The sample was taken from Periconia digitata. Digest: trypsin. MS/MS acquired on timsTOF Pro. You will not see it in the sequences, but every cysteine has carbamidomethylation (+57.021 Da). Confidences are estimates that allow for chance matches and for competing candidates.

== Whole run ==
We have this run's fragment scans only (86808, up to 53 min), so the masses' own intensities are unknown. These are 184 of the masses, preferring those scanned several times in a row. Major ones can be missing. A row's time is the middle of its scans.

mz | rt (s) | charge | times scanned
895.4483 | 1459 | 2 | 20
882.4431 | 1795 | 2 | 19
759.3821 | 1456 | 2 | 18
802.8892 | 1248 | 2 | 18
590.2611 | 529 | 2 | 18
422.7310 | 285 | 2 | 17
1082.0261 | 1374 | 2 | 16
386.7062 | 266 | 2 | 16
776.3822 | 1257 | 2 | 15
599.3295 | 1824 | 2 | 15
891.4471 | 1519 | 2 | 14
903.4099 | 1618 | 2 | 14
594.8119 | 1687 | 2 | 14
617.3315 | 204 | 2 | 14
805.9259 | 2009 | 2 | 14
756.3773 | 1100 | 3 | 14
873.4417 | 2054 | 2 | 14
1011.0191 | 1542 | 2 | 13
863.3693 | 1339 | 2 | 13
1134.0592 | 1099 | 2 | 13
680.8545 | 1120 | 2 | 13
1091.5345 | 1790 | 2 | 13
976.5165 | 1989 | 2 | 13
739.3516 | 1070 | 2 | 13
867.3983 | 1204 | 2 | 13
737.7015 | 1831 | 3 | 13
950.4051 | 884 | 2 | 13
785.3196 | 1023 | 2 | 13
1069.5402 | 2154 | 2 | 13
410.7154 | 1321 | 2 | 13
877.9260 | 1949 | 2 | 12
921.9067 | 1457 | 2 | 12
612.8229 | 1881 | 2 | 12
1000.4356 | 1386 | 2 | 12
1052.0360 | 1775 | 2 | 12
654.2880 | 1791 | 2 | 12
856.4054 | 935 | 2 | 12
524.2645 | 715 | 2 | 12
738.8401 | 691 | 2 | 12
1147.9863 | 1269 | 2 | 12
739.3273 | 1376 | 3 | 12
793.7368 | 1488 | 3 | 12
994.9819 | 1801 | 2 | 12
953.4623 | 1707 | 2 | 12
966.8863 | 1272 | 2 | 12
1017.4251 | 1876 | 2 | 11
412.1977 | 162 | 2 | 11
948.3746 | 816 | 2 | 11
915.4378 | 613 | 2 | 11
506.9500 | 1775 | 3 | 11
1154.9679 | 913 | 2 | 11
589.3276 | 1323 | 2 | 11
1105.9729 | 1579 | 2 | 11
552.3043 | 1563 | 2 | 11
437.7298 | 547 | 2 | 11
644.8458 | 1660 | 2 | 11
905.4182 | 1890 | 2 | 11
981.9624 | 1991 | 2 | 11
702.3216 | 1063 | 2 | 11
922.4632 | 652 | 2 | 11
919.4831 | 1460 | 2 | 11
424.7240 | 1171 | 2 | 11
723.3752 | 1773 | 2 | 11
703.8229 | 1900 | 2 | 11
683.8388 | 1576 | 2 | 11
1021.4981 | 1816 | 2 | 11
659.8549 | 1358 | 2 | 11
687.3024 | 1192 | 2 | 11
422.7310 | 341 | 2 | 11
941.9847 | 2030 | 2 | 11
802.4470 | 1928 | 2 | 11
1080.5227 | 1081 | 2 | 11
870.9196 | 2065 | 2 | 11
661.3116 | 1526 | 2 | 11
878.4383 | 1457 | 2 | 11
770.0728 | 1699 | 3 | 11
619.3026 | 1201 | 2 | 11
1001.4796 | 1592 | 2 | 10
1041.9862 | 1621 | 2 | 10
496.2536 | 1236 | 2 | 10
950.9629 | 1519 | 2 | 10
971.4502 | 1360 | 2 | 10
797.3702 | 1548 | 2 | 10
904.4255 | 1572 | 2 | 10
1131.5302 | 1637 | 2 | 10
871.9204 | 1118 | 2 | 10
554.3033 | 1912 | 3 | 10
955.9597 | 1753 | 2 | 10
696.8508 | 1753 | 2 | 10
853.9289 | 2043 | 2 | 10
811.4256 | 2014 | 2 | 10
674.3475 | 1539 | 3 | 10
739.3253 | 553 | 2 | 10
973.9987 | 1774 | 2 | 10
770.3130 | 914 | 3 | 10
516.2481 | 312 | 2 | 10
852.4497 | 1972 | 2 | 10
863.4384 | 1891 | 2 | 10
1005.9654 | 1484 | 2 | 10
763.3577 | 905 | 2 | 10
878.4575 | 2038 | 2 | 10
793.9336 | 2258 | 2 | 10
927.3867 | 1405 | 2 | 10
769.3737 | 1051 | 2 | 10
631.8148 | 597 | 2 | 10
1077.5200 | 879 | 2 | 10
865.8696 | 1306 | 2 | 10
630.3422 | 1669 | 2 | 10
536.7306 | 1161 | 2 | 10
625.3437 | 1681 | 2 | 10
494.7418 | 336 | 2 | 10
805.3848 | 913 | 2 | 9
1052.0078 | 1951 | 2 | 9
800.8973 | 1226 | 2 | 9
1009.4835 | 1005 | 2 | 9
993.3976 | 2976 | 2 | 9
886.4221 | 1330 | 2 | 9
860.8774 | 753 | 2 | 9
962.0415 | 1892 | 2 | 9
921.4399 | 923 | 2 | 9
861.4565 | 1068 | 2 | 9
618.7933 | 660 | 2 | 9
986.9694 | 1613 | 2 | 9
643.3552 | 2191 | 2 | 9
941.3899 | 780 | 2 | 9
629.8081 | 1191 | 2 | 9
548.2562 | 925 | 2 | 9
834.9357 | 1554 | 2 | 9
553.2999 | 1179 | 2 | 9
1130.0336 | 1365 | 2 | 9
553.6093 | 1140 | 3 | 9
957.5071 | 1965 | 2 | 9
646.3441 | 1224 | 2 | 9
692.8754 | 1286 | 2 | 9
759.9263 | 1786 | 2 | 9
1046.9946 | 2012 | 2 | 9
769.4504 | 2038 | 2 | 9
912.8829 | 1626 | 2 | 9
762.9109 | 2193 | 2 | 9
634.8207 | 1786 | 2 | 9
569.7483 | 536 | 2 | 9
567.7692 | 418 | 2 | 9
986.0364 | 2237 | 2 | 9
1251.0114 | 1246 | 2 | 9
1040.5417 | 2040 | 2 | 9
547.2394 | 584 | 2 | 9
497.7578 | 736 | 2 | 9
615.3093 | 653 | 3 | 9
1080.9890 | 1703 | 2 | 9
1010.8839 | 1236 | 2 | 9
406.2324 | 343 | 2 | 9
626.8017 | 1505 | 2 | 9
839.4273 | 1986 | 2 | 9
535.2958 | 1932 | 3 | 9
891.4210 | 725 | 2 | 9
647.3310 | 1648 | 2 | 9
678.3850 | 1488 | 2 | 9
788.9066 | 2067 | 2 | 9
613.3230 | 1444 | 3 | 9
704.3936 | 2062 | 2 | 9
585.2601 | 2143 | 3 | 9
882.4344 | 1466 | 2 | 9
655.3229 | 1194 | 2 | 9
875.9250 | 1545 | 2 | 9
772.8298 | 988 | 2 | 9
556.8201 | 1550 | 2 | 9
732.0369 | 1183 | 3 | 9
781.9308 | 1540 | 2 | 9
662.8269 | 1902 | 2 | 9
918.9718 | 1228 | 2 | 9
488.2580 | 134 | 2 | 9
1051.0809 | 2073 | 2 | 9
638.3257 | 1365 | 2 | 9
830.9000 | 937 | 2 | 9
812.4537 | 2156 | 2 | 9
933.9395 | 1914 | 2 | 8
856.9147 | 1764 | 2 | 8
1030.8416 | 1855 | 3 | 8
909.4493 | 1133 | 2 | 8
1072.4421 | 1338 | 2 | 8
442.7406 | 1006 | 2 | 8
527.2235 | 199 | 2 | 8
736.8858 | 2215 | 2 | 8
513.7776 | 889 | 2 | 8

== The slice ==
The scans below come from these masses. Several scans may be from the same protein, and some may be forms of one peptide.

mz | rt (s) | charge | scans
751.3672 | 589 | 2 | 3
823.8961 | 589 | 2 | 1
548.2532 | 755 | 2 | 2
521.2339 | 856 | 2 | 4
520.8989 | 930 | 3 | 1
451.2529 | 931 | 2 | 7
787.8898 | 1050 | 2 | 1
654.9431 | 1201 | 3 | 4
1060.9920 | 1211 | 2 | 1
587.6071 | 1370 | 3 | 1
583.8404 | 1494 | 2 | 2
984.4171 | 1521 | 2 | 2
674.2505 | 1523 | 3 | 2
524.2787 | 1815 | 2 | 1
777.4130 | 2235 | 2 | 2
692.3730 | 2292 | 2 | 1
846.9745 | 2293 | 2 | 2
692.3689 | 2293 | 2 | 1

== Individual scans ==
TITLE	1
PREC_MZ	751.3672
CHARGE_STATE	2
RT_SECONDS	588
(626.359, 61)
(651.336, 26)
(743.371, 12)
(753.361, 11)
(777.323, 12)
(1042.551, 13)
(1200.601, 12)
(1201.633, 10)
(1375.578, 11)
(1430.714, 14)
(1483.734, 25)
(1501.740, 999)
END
Candidate: AETGTSETVPKPER (confidence 0.90)
From: histone deacetylase (PDIGIT_LOCUS7996, A0A9W4UHR0)
Peak annotations:
y5	626.359
y9	1042.551
y12 2+	651.336
y13	1430.714
b8	777.323
parent	1501.740

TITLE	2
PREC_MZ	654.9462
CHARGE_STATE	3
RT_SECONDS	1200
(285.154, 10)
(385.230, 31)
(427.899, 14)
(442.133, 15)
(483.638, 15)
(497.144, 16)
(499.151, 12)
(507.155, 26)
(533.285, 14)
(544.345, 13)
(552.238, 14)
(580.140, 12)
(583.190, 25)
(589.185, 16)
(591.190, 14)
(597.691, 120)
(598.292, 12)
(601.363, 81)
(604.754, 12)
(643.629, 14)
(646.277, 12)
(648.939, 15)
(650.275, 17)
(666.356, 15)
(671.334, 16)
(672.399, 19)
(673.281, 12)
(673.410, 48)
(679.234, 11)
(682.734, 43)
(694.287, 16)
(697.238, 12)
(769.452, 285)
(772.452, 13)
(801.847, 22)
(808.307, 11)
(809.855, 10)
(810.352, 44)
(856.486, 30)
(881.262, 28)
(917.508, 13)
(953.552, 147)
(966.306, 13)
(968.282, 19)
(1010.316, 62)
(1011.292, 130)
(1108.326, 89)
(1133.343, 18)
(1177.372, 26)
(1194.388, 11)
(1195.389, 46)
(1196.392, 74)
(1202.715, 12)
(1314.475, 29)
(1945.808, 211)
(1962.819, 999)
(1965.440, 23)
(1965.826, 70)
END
Candidate: no reliable match

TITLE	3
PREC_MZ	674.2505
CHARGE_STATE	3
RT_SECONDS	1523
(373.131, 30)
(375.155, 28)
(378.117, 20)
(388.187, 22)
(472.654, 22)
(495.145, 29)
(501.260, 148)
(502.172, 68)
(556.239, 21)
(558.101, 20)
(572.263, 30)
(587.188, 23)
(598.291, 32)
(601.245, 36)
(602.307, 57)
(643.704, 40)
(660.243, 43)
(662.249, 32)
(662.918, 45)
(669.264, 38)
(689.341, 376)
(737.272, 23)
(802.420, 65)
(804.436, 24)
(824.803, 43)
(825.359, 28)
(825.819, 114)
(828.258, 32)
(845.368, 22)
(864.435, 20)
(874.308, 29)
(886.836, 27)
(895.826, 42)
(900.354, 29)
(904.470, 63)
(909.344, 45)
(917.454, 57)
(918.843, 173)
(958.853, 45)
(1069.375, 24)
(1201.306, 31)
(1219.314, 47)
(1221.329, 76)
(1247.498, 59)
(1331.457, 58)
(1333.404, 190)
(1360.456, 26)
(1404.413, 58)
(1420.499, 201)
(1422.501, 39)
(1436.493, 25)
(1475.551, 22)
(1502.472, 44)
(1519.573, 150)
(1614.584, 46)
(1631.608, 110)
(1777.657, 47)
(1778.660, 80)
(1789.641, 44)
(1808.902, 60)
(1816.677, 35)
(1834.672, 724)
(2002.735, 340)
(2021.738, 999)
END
Candidate: DAGEEVGDYDDLSTPQEK with an iron(III) ion in place of three protons (+52.911 Da) (unlocalised) (confidence 0.90)
From: Probable aspartate--tRNA ligase, cytoplasmic (PDIGIT_LOCUS10912, A0A9W4UML4)
Peak annotations:
y4	501.260
y5	602.307
y6	689.341
y7	802.420
y8	917.454
y12	1420.499
y13	1519.573
y14 2+	824.803
y15	1777.657
y16	1834.672
b4	373.131
b5	502.172
b6	601.245
b11	1219.314
y14-NH3	1631.608
y16-H2O	1816.677
y16-NH3 2+	909.344
b11-H2O	1201.306
b14-H2O	1502.472
y15 iso1	1778.660

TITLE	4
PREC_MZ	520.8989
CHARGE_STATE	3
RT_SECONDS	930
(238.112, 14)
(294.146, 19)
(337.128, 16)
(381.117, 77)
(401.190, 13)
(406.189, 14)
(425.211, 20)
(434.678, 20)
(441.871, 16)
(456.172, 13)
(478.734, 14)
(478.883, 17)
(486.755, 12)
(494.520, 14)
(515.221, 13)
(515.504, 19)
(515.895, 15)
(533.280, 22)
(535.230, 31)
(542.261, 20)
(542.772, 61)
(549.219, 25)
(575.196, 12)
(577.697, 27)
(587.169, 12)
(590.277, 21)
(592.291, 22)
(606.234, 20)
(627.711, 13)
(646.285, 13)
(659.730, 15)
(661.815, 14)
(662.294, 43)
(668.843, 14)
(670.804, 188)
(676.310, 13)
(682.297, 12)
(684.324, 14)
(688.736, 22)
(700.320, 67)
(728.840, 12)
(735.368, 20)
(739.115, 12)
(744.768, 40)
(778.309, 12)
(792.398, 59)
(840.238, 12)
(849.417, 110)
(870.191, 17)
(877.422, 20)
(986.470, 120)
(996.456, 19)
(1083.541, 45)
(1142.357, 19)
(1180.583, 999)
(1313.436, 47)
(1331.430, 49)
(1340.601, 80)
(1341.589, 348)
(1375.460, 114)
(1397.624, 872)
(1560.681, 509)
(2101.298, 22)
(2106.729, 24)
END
Candidate: YGCPPHGGGGFGLER (confidence 0.99)
From: Probable aspartate--tRNA ligase, cytoplasmic (PDIGIT_LOCUS10912, A0A9W4UML4)
Peak annotations:
y7	735.368
y8	792.398
y9	849.417
y9 2+	425.211
y10	986.470
y11	1083.541
y11 2+	542.261
y12	1180.583
y13	1340.601
y13 2+	670.804
y14	1397.624
b3	381.117
y13-H2O 2+	661.815
y13-NH3 2+	662.294
parent-NH3 3+	515.221
parent	1560.681

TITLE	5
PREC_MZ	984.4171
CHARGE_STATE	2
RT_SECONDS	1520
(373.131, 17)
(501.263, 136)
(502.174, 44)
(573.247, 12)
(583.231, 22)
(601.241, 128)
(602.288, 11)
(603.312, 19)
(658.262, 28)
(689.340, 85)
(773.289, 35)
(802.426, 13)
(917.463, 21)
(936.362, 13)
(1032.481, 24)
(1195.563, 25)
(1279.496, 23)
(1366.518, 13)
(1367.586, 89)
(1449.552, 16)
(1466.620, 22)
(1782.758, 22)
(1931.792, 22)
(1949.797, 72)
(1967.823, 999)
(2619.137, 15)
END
Relative to scan 3, the neutral mass is about 52.91 Da lighter. Recurring here: scan 3's b4, b5, b6, y4, y6 and y7. Moved by the same mass: scan 3's y12 to 1367.586.
Candidate: DAGEEVGDYDDLSTPQEK (confidence 0.99)
From: Probable aspartate--tRNA ligase, cytoplasmic (PDIGIT_LOCUS10912, A0A9W4UML4)
Peak annotations:
y4	501.263
y6	689.340
y7	802.426
y9	1032.481
y12	1367.586
b4	373.131
b5	502.174
b6	601.241
b7	658.262
b8	773.289
b9	936.362
b12	1279.496
b13	1366.518
b6-H2O	583.231
b14-H2O	1449.552
a6	573.247
parent	1967.823

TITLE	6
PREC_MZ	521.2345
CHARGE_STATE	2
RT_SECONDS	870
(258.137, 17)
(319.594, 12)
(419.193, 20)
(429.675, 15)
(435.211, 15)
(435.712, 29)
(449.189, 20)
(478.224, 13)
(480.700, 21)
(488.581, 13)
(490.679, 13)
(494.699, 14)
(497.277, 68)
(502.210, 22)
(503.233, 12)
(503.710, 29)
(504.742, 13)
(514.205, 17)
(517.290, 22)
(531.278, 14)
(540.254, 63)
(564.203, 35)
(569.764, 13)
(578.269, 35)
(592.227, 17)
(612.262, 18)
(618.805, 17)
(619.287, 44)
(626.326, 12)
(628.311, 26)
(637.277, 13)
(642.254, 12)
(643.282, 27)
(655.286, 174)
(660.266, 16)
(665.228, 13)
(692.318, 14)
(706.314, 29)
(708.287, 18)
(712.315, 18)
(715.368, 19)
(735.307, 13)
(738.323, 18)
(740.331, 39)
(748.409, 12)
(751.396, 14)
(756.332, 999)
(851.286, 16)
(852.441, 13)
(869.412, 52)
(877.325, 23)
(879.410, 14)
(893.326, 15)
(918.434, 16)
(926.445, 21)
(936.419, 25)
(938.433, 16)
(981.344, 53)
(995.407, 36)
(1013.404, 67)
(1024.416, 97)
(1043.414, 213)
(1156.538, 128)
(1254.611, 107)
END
Candidate: DGITDETYK (confidence 0.99)
From: histone deacetylase (PDIGIT_LOCUS7996, A0A9W4UHR0)
Peak annotations:
y4	540.254
y5	655.286
y6	756.332
y7	869.412
y7 2+	435.211
y8	926.445
b5	502.210
y5-H2O	637.277
y6-H2O	738.323

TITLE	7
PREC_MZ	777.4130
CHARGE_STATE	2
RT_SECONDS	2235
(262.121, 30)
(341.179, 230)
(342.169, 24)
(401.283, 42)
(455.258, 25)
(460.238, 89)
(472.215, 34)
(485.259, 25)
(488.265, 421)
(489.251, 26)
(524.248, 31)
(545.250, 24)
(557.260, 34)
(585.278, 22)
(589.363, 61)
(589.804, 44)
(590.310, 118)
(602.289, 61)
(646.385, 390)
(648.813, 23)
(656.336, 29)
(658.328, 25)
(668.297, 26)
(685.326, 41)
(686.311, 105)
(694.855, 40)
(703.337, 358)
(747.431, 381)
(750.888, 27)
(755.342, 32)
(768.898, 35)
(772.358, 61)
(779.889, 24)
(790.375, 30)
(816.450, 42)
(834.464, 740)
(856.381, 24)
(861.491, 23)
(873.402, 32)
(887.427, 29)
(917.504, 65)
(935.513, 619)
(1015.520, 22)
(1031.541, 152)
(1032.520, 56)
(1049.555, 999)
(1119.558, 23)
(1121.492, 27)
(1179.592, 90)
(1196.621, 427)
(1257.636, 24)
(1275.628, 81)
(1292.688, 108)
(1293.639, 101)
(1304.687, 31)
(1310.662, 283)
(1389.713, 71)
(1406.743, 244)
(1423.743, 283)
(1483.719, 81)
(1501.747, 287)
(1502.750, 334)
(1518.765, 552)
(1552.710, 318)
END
Candidate: unknown

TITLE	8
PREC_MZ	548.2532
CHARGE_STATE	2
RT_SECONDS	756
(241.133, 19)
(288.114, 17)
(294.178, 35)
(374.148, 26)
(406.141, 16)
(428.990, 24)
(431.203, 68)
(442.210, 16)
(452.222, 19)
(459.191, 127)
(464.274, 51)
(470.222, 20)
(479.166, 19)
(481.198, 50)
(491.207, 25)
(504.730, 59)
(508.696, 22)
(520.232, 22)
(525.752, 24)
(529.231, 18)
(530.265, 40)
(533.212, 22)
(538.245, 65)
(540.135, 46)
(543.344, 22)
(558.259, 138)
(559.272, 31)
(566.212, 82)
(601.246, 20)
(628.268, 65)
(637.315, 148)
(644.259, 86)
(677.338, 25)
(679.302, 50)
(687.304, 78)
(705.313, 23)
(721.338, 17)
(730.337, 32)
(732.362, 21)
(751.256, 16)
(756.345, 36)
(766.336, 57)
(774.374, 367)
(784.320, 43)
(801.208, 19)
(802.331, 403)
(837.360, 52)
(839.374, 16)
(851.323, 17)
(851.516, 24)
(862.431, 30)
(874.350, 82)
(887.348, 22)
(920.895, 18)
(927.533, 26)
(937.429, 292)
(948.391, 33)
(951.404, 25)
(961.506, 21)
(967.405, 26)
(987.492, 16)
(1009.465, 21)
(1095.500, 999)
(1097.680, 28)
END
Candidate: SAYHVEDFK (confidence 0.99)
From: Probable aspartate--tRNA ligase, cytoplasmic (PDIGIT_LOCUS10912, A0A9W4UML4)
Peak annotations:
y2	294.178
y4	538.245
y5	637.315
y6	774.374
y7	937.429
y8 2+	504.730
b4	459.191
b5	558.259
b6	687.304
b7	802.331
y4-H2O	520.232
y6-H2O	756.345
b7-H2O	784.320
a5	530.265
parent	1095.500
int. HVED	481.198
int. VEDF	491.207
int. YHVE	529.231

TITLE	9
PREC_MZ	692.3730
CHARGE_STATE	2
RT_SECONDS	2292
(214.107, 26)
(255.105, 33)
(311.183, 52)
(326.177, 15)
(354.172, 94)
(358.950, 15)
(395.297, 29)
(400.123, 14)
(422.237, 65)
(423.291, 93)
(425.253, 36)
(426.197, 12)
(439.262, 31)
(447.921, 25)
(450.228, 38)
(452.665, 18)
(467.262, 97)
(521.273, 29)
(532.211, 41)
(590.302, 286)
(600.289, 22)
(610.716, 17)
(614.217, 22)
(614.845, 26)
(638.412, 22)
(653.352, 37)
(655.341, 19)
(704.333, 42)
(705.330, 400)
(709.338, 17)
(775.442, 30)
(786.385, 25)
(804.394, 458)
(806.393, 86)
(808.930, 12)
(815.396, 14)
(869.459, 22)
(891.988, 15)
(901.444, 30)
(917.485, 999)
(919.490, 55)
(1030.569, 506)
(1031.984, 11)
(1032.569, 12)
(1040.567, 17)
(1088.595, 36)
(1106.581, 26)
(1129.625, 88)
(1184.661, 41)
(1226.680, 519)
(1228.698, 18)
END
Candidate: no confident match

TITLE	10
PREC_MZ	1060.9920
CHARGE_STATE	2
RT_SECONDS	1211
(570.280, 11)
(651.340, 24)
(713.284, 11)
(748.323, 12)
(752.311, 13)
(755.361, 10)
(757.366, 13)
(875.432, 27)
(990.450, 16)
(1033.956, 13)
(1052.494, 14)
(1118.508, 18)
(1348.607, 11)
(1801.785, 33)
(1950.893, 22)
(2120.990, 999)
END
Candidate: YGQENGVELQQPQPTYNR (confidence 0.60); alternatively none of these (confidence 0.40)
From: Uncharacterized protein (PDIGIT_LOCUS8328, A0A9W4UH61), if the peptide is right
Peak annotations:
y7	875.432
b7	748.323
b9	990.450
b10	1118.508
parent-NH3 2+	1052.494
parent	2120.990

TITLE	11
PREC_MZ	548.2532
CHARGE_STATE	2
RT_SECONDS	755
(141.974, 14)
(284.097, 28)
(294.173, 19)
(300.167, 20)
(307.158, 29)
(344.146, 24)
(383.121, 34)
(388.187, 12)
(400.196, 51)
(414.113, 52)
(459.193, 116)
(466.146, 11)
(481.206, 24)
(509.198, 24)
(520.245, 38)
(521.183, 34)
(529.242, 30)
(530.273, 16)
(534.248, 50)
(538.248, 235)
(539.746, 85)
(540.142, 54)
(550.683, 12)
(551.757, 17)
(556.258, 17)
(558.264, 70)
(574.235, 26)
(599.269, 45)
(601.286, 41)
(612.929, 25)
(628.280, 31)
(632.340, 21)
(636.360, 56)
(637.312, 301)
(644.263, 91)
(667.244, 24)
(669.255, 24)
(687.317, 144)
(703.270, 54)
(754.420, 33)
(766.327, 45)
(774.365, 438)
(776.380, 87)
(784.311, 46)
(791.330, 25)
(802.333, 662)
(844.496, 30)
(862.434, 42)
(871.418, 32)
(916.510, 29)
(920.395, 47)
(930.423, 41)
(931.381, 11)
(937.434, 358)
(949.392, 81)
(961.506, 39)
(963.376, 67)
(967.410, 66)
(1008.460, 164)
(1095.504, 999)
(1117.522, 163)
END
The same precursor as scan 8 and at about the same time. The peaks in common include that scan's b5, b6, b7, y2, y4, y5, y6 and y7.
Candidate: SAYHVEDFK (confidence 0.99)
From: Probable aspartate--tRNA ligase, cytoplasmic (PDIGIT_LOCUS10912, A0A9W4UML4)
Peak annotations:
y2	294.173
y4	538.248
y5	637.312
y6	774.365
y7	937.434
y8	1008.460
b4	459.193
b5	558.264
b6	687.317
b7	802.333
b8	949.392
y4-H2O	520.245
y7-NH3	920.395
b7-H2O	784.311
b8-H2O	931.381
parent-NH3 2+	539.746
parent	1095.504
int. YHV	400.196

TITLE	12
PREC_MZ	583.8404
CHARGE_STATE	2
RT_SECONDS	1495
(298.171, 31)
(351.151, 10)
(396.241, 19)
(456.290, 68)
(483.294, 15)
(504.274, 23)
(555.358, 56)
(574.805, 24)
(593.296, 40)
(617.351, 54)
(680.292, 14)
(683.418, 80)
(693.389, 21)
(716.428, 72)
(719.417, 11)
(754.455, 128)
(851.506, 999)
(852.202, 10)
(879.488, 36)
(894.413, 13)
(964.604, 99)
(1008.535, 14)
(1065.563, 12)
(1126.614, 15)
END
Candidate: TTIPAQVPLAR (confidence 0.99)
From: histone deacetylase (PDIGIT_LOCUS7996, A0A9W4UHR0)
Peak annotations:
y4	456.290
y5	555.358
y6	683.418
y7	754.455
y8	851.506
b3-H2O	298.171
b7-H2O	693.389

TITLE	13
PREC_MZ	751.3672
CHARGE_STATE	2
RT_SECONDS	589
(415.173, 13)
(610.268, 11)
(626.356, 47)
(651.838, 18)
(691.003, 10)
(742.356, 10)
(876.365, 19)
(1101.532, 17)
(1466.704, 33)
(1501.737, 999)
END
Candidate: AETGTSETVPKPER (confidence 0.60); alternatively none of these (confidence 0.40)
From: histone deacetylase (PDIGIT_LOCUS7996, A0A9W4UHR0), if the peptide is right
Peak annotations:
y5	626.356
b11	1101.532

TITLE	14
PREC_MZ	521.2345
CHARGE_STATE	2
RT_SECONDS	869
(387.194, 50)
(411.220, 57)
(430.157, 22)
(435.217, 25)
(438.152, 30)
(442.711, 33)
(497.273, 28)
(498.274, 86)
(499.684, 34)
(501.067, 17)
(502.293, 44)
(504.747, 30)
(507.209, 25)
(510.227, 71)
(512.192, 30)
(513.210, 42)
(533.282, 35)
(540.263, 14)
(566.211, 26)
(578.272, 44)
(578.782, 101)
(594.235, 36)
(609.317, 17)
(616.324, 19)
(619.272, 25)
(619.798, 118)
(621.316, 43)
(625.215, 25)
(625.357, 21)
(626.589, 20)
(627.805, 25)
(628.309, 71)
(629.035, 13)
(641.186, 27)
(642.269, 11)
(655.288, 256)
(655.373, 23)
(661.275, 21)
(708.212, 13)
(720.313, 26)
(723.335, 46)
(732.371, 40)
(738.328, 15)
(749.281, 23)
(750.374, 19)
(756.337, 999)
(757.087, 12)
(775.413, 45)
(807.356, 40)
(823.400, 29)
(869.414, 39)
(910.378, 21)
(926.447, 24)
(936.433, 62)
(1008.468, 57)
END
The same precursor as scan 6 and at about the same time. Shared peaks include scan 6's y4, y5, y6, y7, y7 2+ and y8.
Candidate: DGITDETYK (confidence 0.99)
From: histone deacetylase (PDIGIT_LOCUS7996, A0A9W4UHR0)
Peak annotations:
y3	411.220
y4	540.263
y5	655.288
y6	756.337
y7	869.414
y7 2+	435.217
y8	926.447
b4	387.194
y6-H2O	738.328

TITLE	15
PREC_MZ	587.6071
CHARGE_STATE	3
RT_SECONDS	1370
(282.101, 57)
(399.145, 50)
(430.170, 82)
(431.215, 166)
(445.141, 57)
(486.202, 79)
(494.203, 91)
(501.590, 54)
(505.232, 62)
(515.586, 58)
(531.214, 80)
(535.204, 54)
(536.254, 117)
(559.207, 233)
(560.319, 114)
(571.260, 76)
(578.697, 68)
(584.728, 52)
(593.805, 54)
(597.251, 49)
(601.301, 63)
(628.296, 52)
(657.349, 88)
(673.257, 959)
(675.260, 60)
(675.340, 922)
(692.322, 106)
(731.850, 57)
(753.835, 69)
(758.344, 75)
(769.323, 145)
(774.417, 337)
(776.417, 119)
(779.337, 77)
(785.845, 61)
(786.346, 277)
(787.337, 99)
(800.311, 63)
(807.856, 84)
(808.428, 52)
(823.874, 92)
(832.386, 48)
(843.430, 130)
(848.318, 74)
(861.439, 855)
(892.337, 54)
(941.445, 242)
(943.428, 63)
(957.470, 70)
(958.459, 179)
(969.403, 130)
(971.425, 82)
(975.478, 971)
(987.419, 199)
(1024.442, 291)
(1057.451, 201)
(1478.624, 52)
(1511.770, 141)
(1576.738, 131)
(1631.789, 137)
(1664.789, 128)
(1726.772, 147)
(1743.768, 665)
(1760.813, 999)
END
Candidate: PSNMENLNSVDYLHK (confidence 0.99)
From: histone deacetylase (PDIGIT_LOCUS7996, A0A9W4UHR0)
Peak annotations:
y4	560.319
y5	675.340
y6	774.417
y7	861.439
y8	975.478
y12 2+	731.850
y13	1576.738
y14 2+	832.386
b4	430.170
b5	559.207
b6	673.257
b7	786.346
b9	987.419
b14 2+	807.856
y7-H2O	843.430
y8-H2O	957.470
y8-NH3	958.459
y14-NH3 2+	823.874
b7-NH3	769.323
b9-H2O	969.403
a7	758.344
parent	1760.813

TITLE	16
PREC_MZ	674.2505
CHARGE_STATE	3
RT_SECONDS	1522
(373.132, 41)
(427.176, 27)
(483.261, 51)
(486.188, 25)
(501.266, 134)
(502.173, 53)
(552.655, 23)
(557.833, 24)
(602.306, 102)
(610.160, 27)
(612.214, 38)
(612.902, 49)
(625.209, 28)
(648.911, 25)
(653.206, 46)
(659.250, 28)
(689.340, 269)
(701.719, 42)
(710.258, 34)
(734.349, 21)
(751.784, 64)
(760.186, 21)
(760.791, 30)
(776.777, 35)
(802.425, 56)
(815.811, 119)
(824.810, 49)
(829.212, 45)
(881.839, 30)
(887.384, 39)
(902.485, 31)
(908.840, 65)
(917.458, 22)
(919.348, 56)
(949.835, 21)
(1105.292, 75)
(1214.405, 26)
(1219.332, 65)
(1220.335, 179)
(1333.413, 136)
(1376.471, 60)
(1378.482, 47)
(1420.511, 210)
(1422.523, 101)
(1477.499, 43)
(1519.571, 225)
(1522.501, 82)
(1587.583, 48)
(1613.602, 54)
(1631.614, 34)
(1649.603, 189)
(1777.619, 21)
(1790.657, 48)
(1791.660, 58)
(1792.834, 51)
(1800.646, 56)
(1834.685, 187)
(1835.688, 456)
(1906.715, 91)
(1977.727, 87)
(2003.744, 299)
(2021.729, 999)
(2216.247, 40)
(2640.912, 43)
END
The same precursor as scan 3 and at about the same time. Shared peaks include that scan's y5, y6, y7, y8, y12, y13, y14 2+ and y16.
Candidate: DAGEEVGDYDDLSTPQEK, carrying an iron(III) ion in place of three protons (+52.911 Da) at an undetermined site (confidence 0.90)
From: Probable aspartate--tRNA ligase, cytoplasmic (PDIGIT_LOCUS10912, A0A9W4UML4)
Peak annotations:
y4	501.266
y5	602.306
y6	689.340
y7	802.425
y8	917.458
y12	1420.511
y13	1519.571
y14 2+	824.810
y16	1834.685
b4	373.132
b5	502.173
b11	1219.332
y4-H2O	483.261
y13-NH3 2+	751.784
y14-NH3	1631.614
y14-H2O 2+	815.811
y16-H2O 2+	908.840

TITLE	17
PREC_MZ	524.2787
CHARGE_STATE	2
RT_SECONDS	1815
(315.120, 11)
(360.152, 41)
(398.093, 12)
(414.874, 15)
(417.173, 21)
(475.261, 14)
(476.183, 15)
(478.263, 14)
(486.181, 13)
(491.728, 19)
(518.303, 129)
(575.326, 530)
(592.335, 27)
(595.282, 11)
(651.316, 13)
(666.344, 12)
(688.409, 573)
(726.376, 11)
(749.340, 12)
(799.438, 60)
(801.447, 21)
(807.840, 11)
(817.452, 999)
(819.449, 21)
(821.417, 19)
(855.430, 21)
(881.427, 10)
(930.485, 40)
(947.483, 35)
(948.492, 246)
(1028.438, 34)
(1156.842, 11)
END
Candidate: VMEIGPVFR (confidence 0.99)
From: Probable aspartate--tRNA ligase, cytoplasmic (PDIGIT_LOCUS10912, A0A9W4UML4)
Peak annotations:
y4	518.303
y5	575.326
y6	688.409
y7	817.452
y8	948.492
b3	360.152
b7	726.376
y7-H2O	799.438
y8-H2O	930.485
b8-H2O	855.430

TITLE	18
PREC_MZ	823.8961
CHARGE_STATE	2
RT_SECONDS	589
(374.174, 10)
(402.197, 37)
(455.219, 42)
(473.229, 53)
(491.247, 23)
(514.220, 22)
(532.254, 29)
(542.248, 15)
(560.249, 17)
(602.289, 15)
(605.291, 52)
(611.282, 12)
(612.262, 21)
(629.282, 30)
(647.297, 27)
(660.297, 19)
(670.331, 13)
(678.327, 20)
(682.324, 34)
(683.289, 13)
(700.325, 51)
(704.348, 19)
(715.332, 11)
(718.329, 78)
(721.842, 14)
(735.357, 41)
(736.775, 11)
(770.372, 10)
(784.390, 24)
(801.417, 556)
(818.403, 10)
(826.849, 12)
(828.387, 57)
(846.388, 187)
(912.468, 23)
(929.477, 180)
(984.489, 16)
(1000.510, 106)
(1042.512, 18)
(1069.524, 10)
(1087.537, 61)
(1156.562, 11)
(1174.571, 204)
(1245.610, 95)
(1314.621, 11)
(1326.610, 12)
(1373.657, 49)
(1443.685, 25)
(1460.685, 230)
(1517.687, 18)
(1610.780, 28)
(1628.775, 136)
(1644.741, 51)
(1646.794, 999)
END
Candidate: SVSQASSAQPVNGTASR (confidence 0.99)
From: histone deacetylase (PDIGIT_LOCUS7996, A0A9W4UHR0)
Peak annotations:
y5	491.247
y6	605.291
y8	801.417
y9	929.477
y10	1000.510
y11	1087.537
y12	1174.571
y13	1245.610
y14	1373.657
y15	1460.685
b4	402.197
b5	473.229
b7	647.297
b8	718.329
b9	846.388
b11	1042.512
b12	1156.562
b14	1314.621
y8-NH3	784.390
y9-NH3	912.468
y11-H2O	1069.524
y14-H2O 2+	678.327
y15-NH3	1443.685
y15-H2O 2+	721.842
b5-H2O	455.219
b6-H2O	542.248
b7-H2O	629.282
b8-H2O	700.325
b9-H2O	828.387
parent	1646.794

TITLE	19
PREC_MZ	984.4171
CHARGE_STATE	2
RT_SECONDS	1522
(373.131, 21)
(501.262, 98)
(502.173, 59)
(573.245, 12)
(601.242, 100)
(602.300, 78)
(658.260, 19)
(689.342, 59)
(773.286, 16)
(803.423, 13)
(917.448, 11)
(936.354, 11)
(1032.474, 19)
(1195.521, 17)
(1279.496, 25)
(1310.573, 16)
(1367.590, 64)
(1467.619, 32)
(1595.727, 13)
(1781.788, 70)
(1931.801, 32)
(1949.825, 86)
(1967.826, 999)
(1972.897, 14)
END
The same precursor as scan 5 and at about the same time. The peaks in common include scan 5's b7, b8, b9, b12, y4, y6, y9 and y12.
Candidate: DAGEEVGDYDDLSTPQEK (confidence 0.99)
From: Probable aspartate--tRNA ligase, cytoplasmic (PDIGIT_LOCUS10912, A0A9W4UML4)
Peak annotations:
y4	501.262
y5	602.300
y6	689.342
y8	917.448
y9	1032.474
y10	1195.521
y11	1310.573
y12	1367.590
y16	1781.788
b4	373.131
b5	502.173
b6	601.242
b7	658.260
b8	773.286
b9	936.354
b12	1279.496
a6	573.245
parent	1967.826

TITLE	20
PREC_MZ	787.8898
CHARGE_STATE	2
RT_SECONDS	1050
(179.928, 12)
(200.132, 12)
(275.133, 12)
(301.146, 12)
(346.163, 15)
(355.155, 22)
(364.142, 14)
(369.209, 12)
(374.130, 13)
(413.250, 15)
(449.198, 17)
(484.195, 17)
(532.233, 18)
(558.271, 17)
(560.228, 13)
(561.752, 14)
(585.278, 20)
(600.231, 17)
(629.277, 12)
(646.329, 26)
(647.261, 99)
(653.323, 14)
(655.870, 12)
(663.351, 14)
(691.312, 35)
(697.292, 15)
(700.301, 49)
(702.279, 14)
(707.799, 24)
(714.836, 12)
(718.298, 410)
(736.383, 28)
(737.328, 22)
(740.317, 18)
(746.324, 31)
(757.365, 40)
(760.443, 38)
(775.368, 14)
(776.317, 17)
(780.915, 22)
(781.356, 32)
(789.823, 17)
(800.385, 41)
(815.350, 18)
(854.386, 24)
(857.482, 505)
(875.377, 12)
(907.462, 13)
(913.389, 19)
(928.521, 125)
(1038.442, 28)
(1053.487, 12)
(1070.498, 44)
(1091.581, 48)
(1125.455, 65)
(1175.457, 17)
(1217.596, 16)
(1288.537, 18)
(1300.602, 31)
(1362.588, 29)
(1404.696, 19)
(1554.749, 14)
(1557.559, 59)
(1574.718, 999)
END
Candidate: GPEAEYAPPPGPPPAK (confidence 0.90)
From: Uncharacterized protein (PDIGIT_LOCUS8328, A0A9W4UH61)
Peak annotations:
y8	760.443
y9	857.482
y10	928.521
y11	1091.581
y13 2+	646.329
b4	355.155
b5	484.195
b6	647.261
b7	718.298
b8	815.350
b7-H2O	700.301

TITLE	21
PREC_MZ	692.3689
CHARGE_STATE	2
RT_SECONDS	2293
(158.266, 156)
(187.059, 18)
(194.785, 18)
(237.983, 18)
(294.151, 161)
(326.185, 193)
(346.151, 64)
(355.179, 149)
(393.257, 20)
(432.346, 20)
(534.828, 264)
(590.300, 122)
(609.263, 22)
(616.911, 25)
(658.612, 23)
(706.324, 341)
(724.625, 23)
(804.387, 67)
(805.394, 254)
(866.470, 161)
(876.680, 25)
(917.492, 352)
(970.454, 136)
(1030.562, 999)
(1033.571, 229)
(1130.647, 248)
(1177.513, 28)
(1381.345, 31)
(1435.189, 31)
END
Candidate: unidentified

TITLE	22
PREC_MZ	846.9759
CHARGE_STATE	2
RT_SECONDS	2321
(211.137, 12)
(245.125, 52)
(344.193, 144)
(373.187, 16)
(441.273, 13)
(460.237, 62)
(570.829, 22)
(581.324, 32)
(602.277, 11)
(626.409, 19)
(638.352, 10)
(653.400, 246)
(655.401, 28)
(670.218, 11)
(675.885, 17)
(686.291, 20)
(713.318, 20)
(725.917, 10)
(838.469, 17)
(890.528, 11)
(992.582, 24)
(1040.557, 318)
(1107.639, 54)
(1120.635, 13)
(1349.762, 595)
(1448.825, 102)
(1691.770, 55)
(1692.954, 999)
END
Candidate: no peptide assigned

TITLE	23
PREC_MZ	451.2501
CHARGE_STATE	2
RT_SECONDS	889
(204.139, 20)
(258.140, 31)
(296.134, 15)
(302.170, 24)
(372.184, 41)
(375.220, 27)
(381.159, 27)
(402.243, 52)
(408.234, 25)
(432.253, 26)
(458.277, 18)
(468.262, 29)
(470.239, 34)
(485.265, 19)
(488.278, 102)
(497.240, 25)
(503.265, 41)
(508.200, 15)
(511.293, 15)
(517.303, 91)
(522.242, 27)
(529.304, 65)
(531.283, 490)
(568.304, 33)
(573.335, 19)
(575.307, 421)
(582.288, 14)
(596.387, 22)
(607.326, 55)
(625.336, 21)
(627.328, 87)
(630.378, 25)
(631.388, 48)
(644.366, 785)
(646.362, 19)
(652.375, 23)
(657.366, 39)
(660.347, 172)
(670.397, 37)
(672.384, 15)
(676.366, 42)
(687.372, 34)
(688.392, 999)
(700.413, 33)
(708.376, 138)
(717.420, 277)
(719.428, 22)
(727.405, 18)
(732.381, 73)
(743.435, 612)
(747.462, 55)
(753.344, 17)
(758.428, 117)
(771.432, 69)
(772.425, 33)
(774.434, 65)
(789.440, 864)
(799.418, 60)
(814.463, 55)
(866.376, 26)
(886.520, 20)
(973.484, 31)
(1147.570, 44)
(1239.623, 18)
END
Candidate: SAVIENIR (confidence 0.80); alternatively none of these (confidence 0.20)
From: histone deacetylase (PDIGIT_LOCUS7996, A0A9W4UHR0), if the peptide is right
Peak annotations:
y3	402.243
y4	531.283
y5	644.366
y6	743.435
y7	814.463
b3	258.140
b7	727.405
y5-NH3	627.328

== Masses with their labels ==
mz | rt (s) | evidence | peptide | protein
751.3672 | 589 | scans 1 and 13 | AETGTSETVPKPER | histone deacetylase (A0A9W4UHR0)
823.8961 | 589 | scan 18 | SVSQASSAQPVNGTASR | histone deacetylase (A0A9W4UHR0)
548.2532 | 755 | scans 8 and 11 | SAYHVEDFK | Probable aspartate--tRNA ligase, cytoplasmic (A0A9W4UML4)
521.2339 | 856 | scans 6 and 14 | DGITDETYK | histone deacetylase (A0A9W4UHR0)
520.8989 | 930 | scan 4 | YGCPPHGGGGFGLER | Probable aspartate--tRNA ligase, cytoplasmic (A0A9W4UML4)
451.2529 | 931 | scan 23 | SAVIENIR (uncertain) | histone deacetylase (A0A9W4UHR0), if the peptide is right
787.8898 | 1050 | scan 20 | GPEAEYAPPPGPPPAK | Uncharacterized protein (A0A9W4UH61)
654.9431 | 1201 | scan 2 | unassigned | -
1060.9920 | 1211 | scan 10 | YGQENGVELQQPQPTYNR (uncertain) | Uncharacterized protein (A0A9W4UH61), if the peptide is right
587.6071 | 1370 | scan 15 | PSNMENLNSVDYLHK | histone deacetylase (A0A9W4UHR0)
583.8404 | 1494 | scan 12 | TTIPAQVPLAR | histone deacetylase (A0A9W4UHR0)
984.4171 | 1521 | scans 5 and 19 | DAGEEVGDYDDLSTPQEK | Probable aspartate--tRNA ligase, cytoplasmic (A0A9W4UML4)
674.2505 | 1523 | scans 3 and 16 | DAGEEVGDYDDLSTPQEK and an iron(III) ion in place of three protons (+52.911 Da), position not fixed by the fragments | Probable aspartate--tRNA ligase, cytoplasmic (A0A9W4UML4)
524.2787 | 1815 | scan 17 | VMEIGPVFR | Probable aspartate--tRNA ligase, cytoplasmic (A0A9W4UML4)
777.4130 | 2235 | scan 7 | unassigned | -
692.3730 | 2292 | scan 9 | unassigned | -
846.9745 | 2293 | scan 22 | unassigned | -
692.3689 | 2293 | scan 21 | unassigned | -

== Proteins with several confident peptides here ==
- Scans 1, 6, 12, 14, 15 and 18: 5 peptides of histone deacetylase (PDIGIT_LOCUS7996, A0A9W4UHR0). These scans cover residues 243-251, 360-374, 395-405, 503-519 and 581-594 of its 666 residues. Scans 13 and 23 may belong here too.
- Scans 3, 4, 5, 8, 11, 16, 17 and 19: 4 peptides of Probable aspartate--tRNA ligase, cytoplasmic (PDIGIT_LOCUS10912, A0A9W4UML4). These scans cover residues 374-382, 439-447, 468-485 and 576-590 of its 616 residues.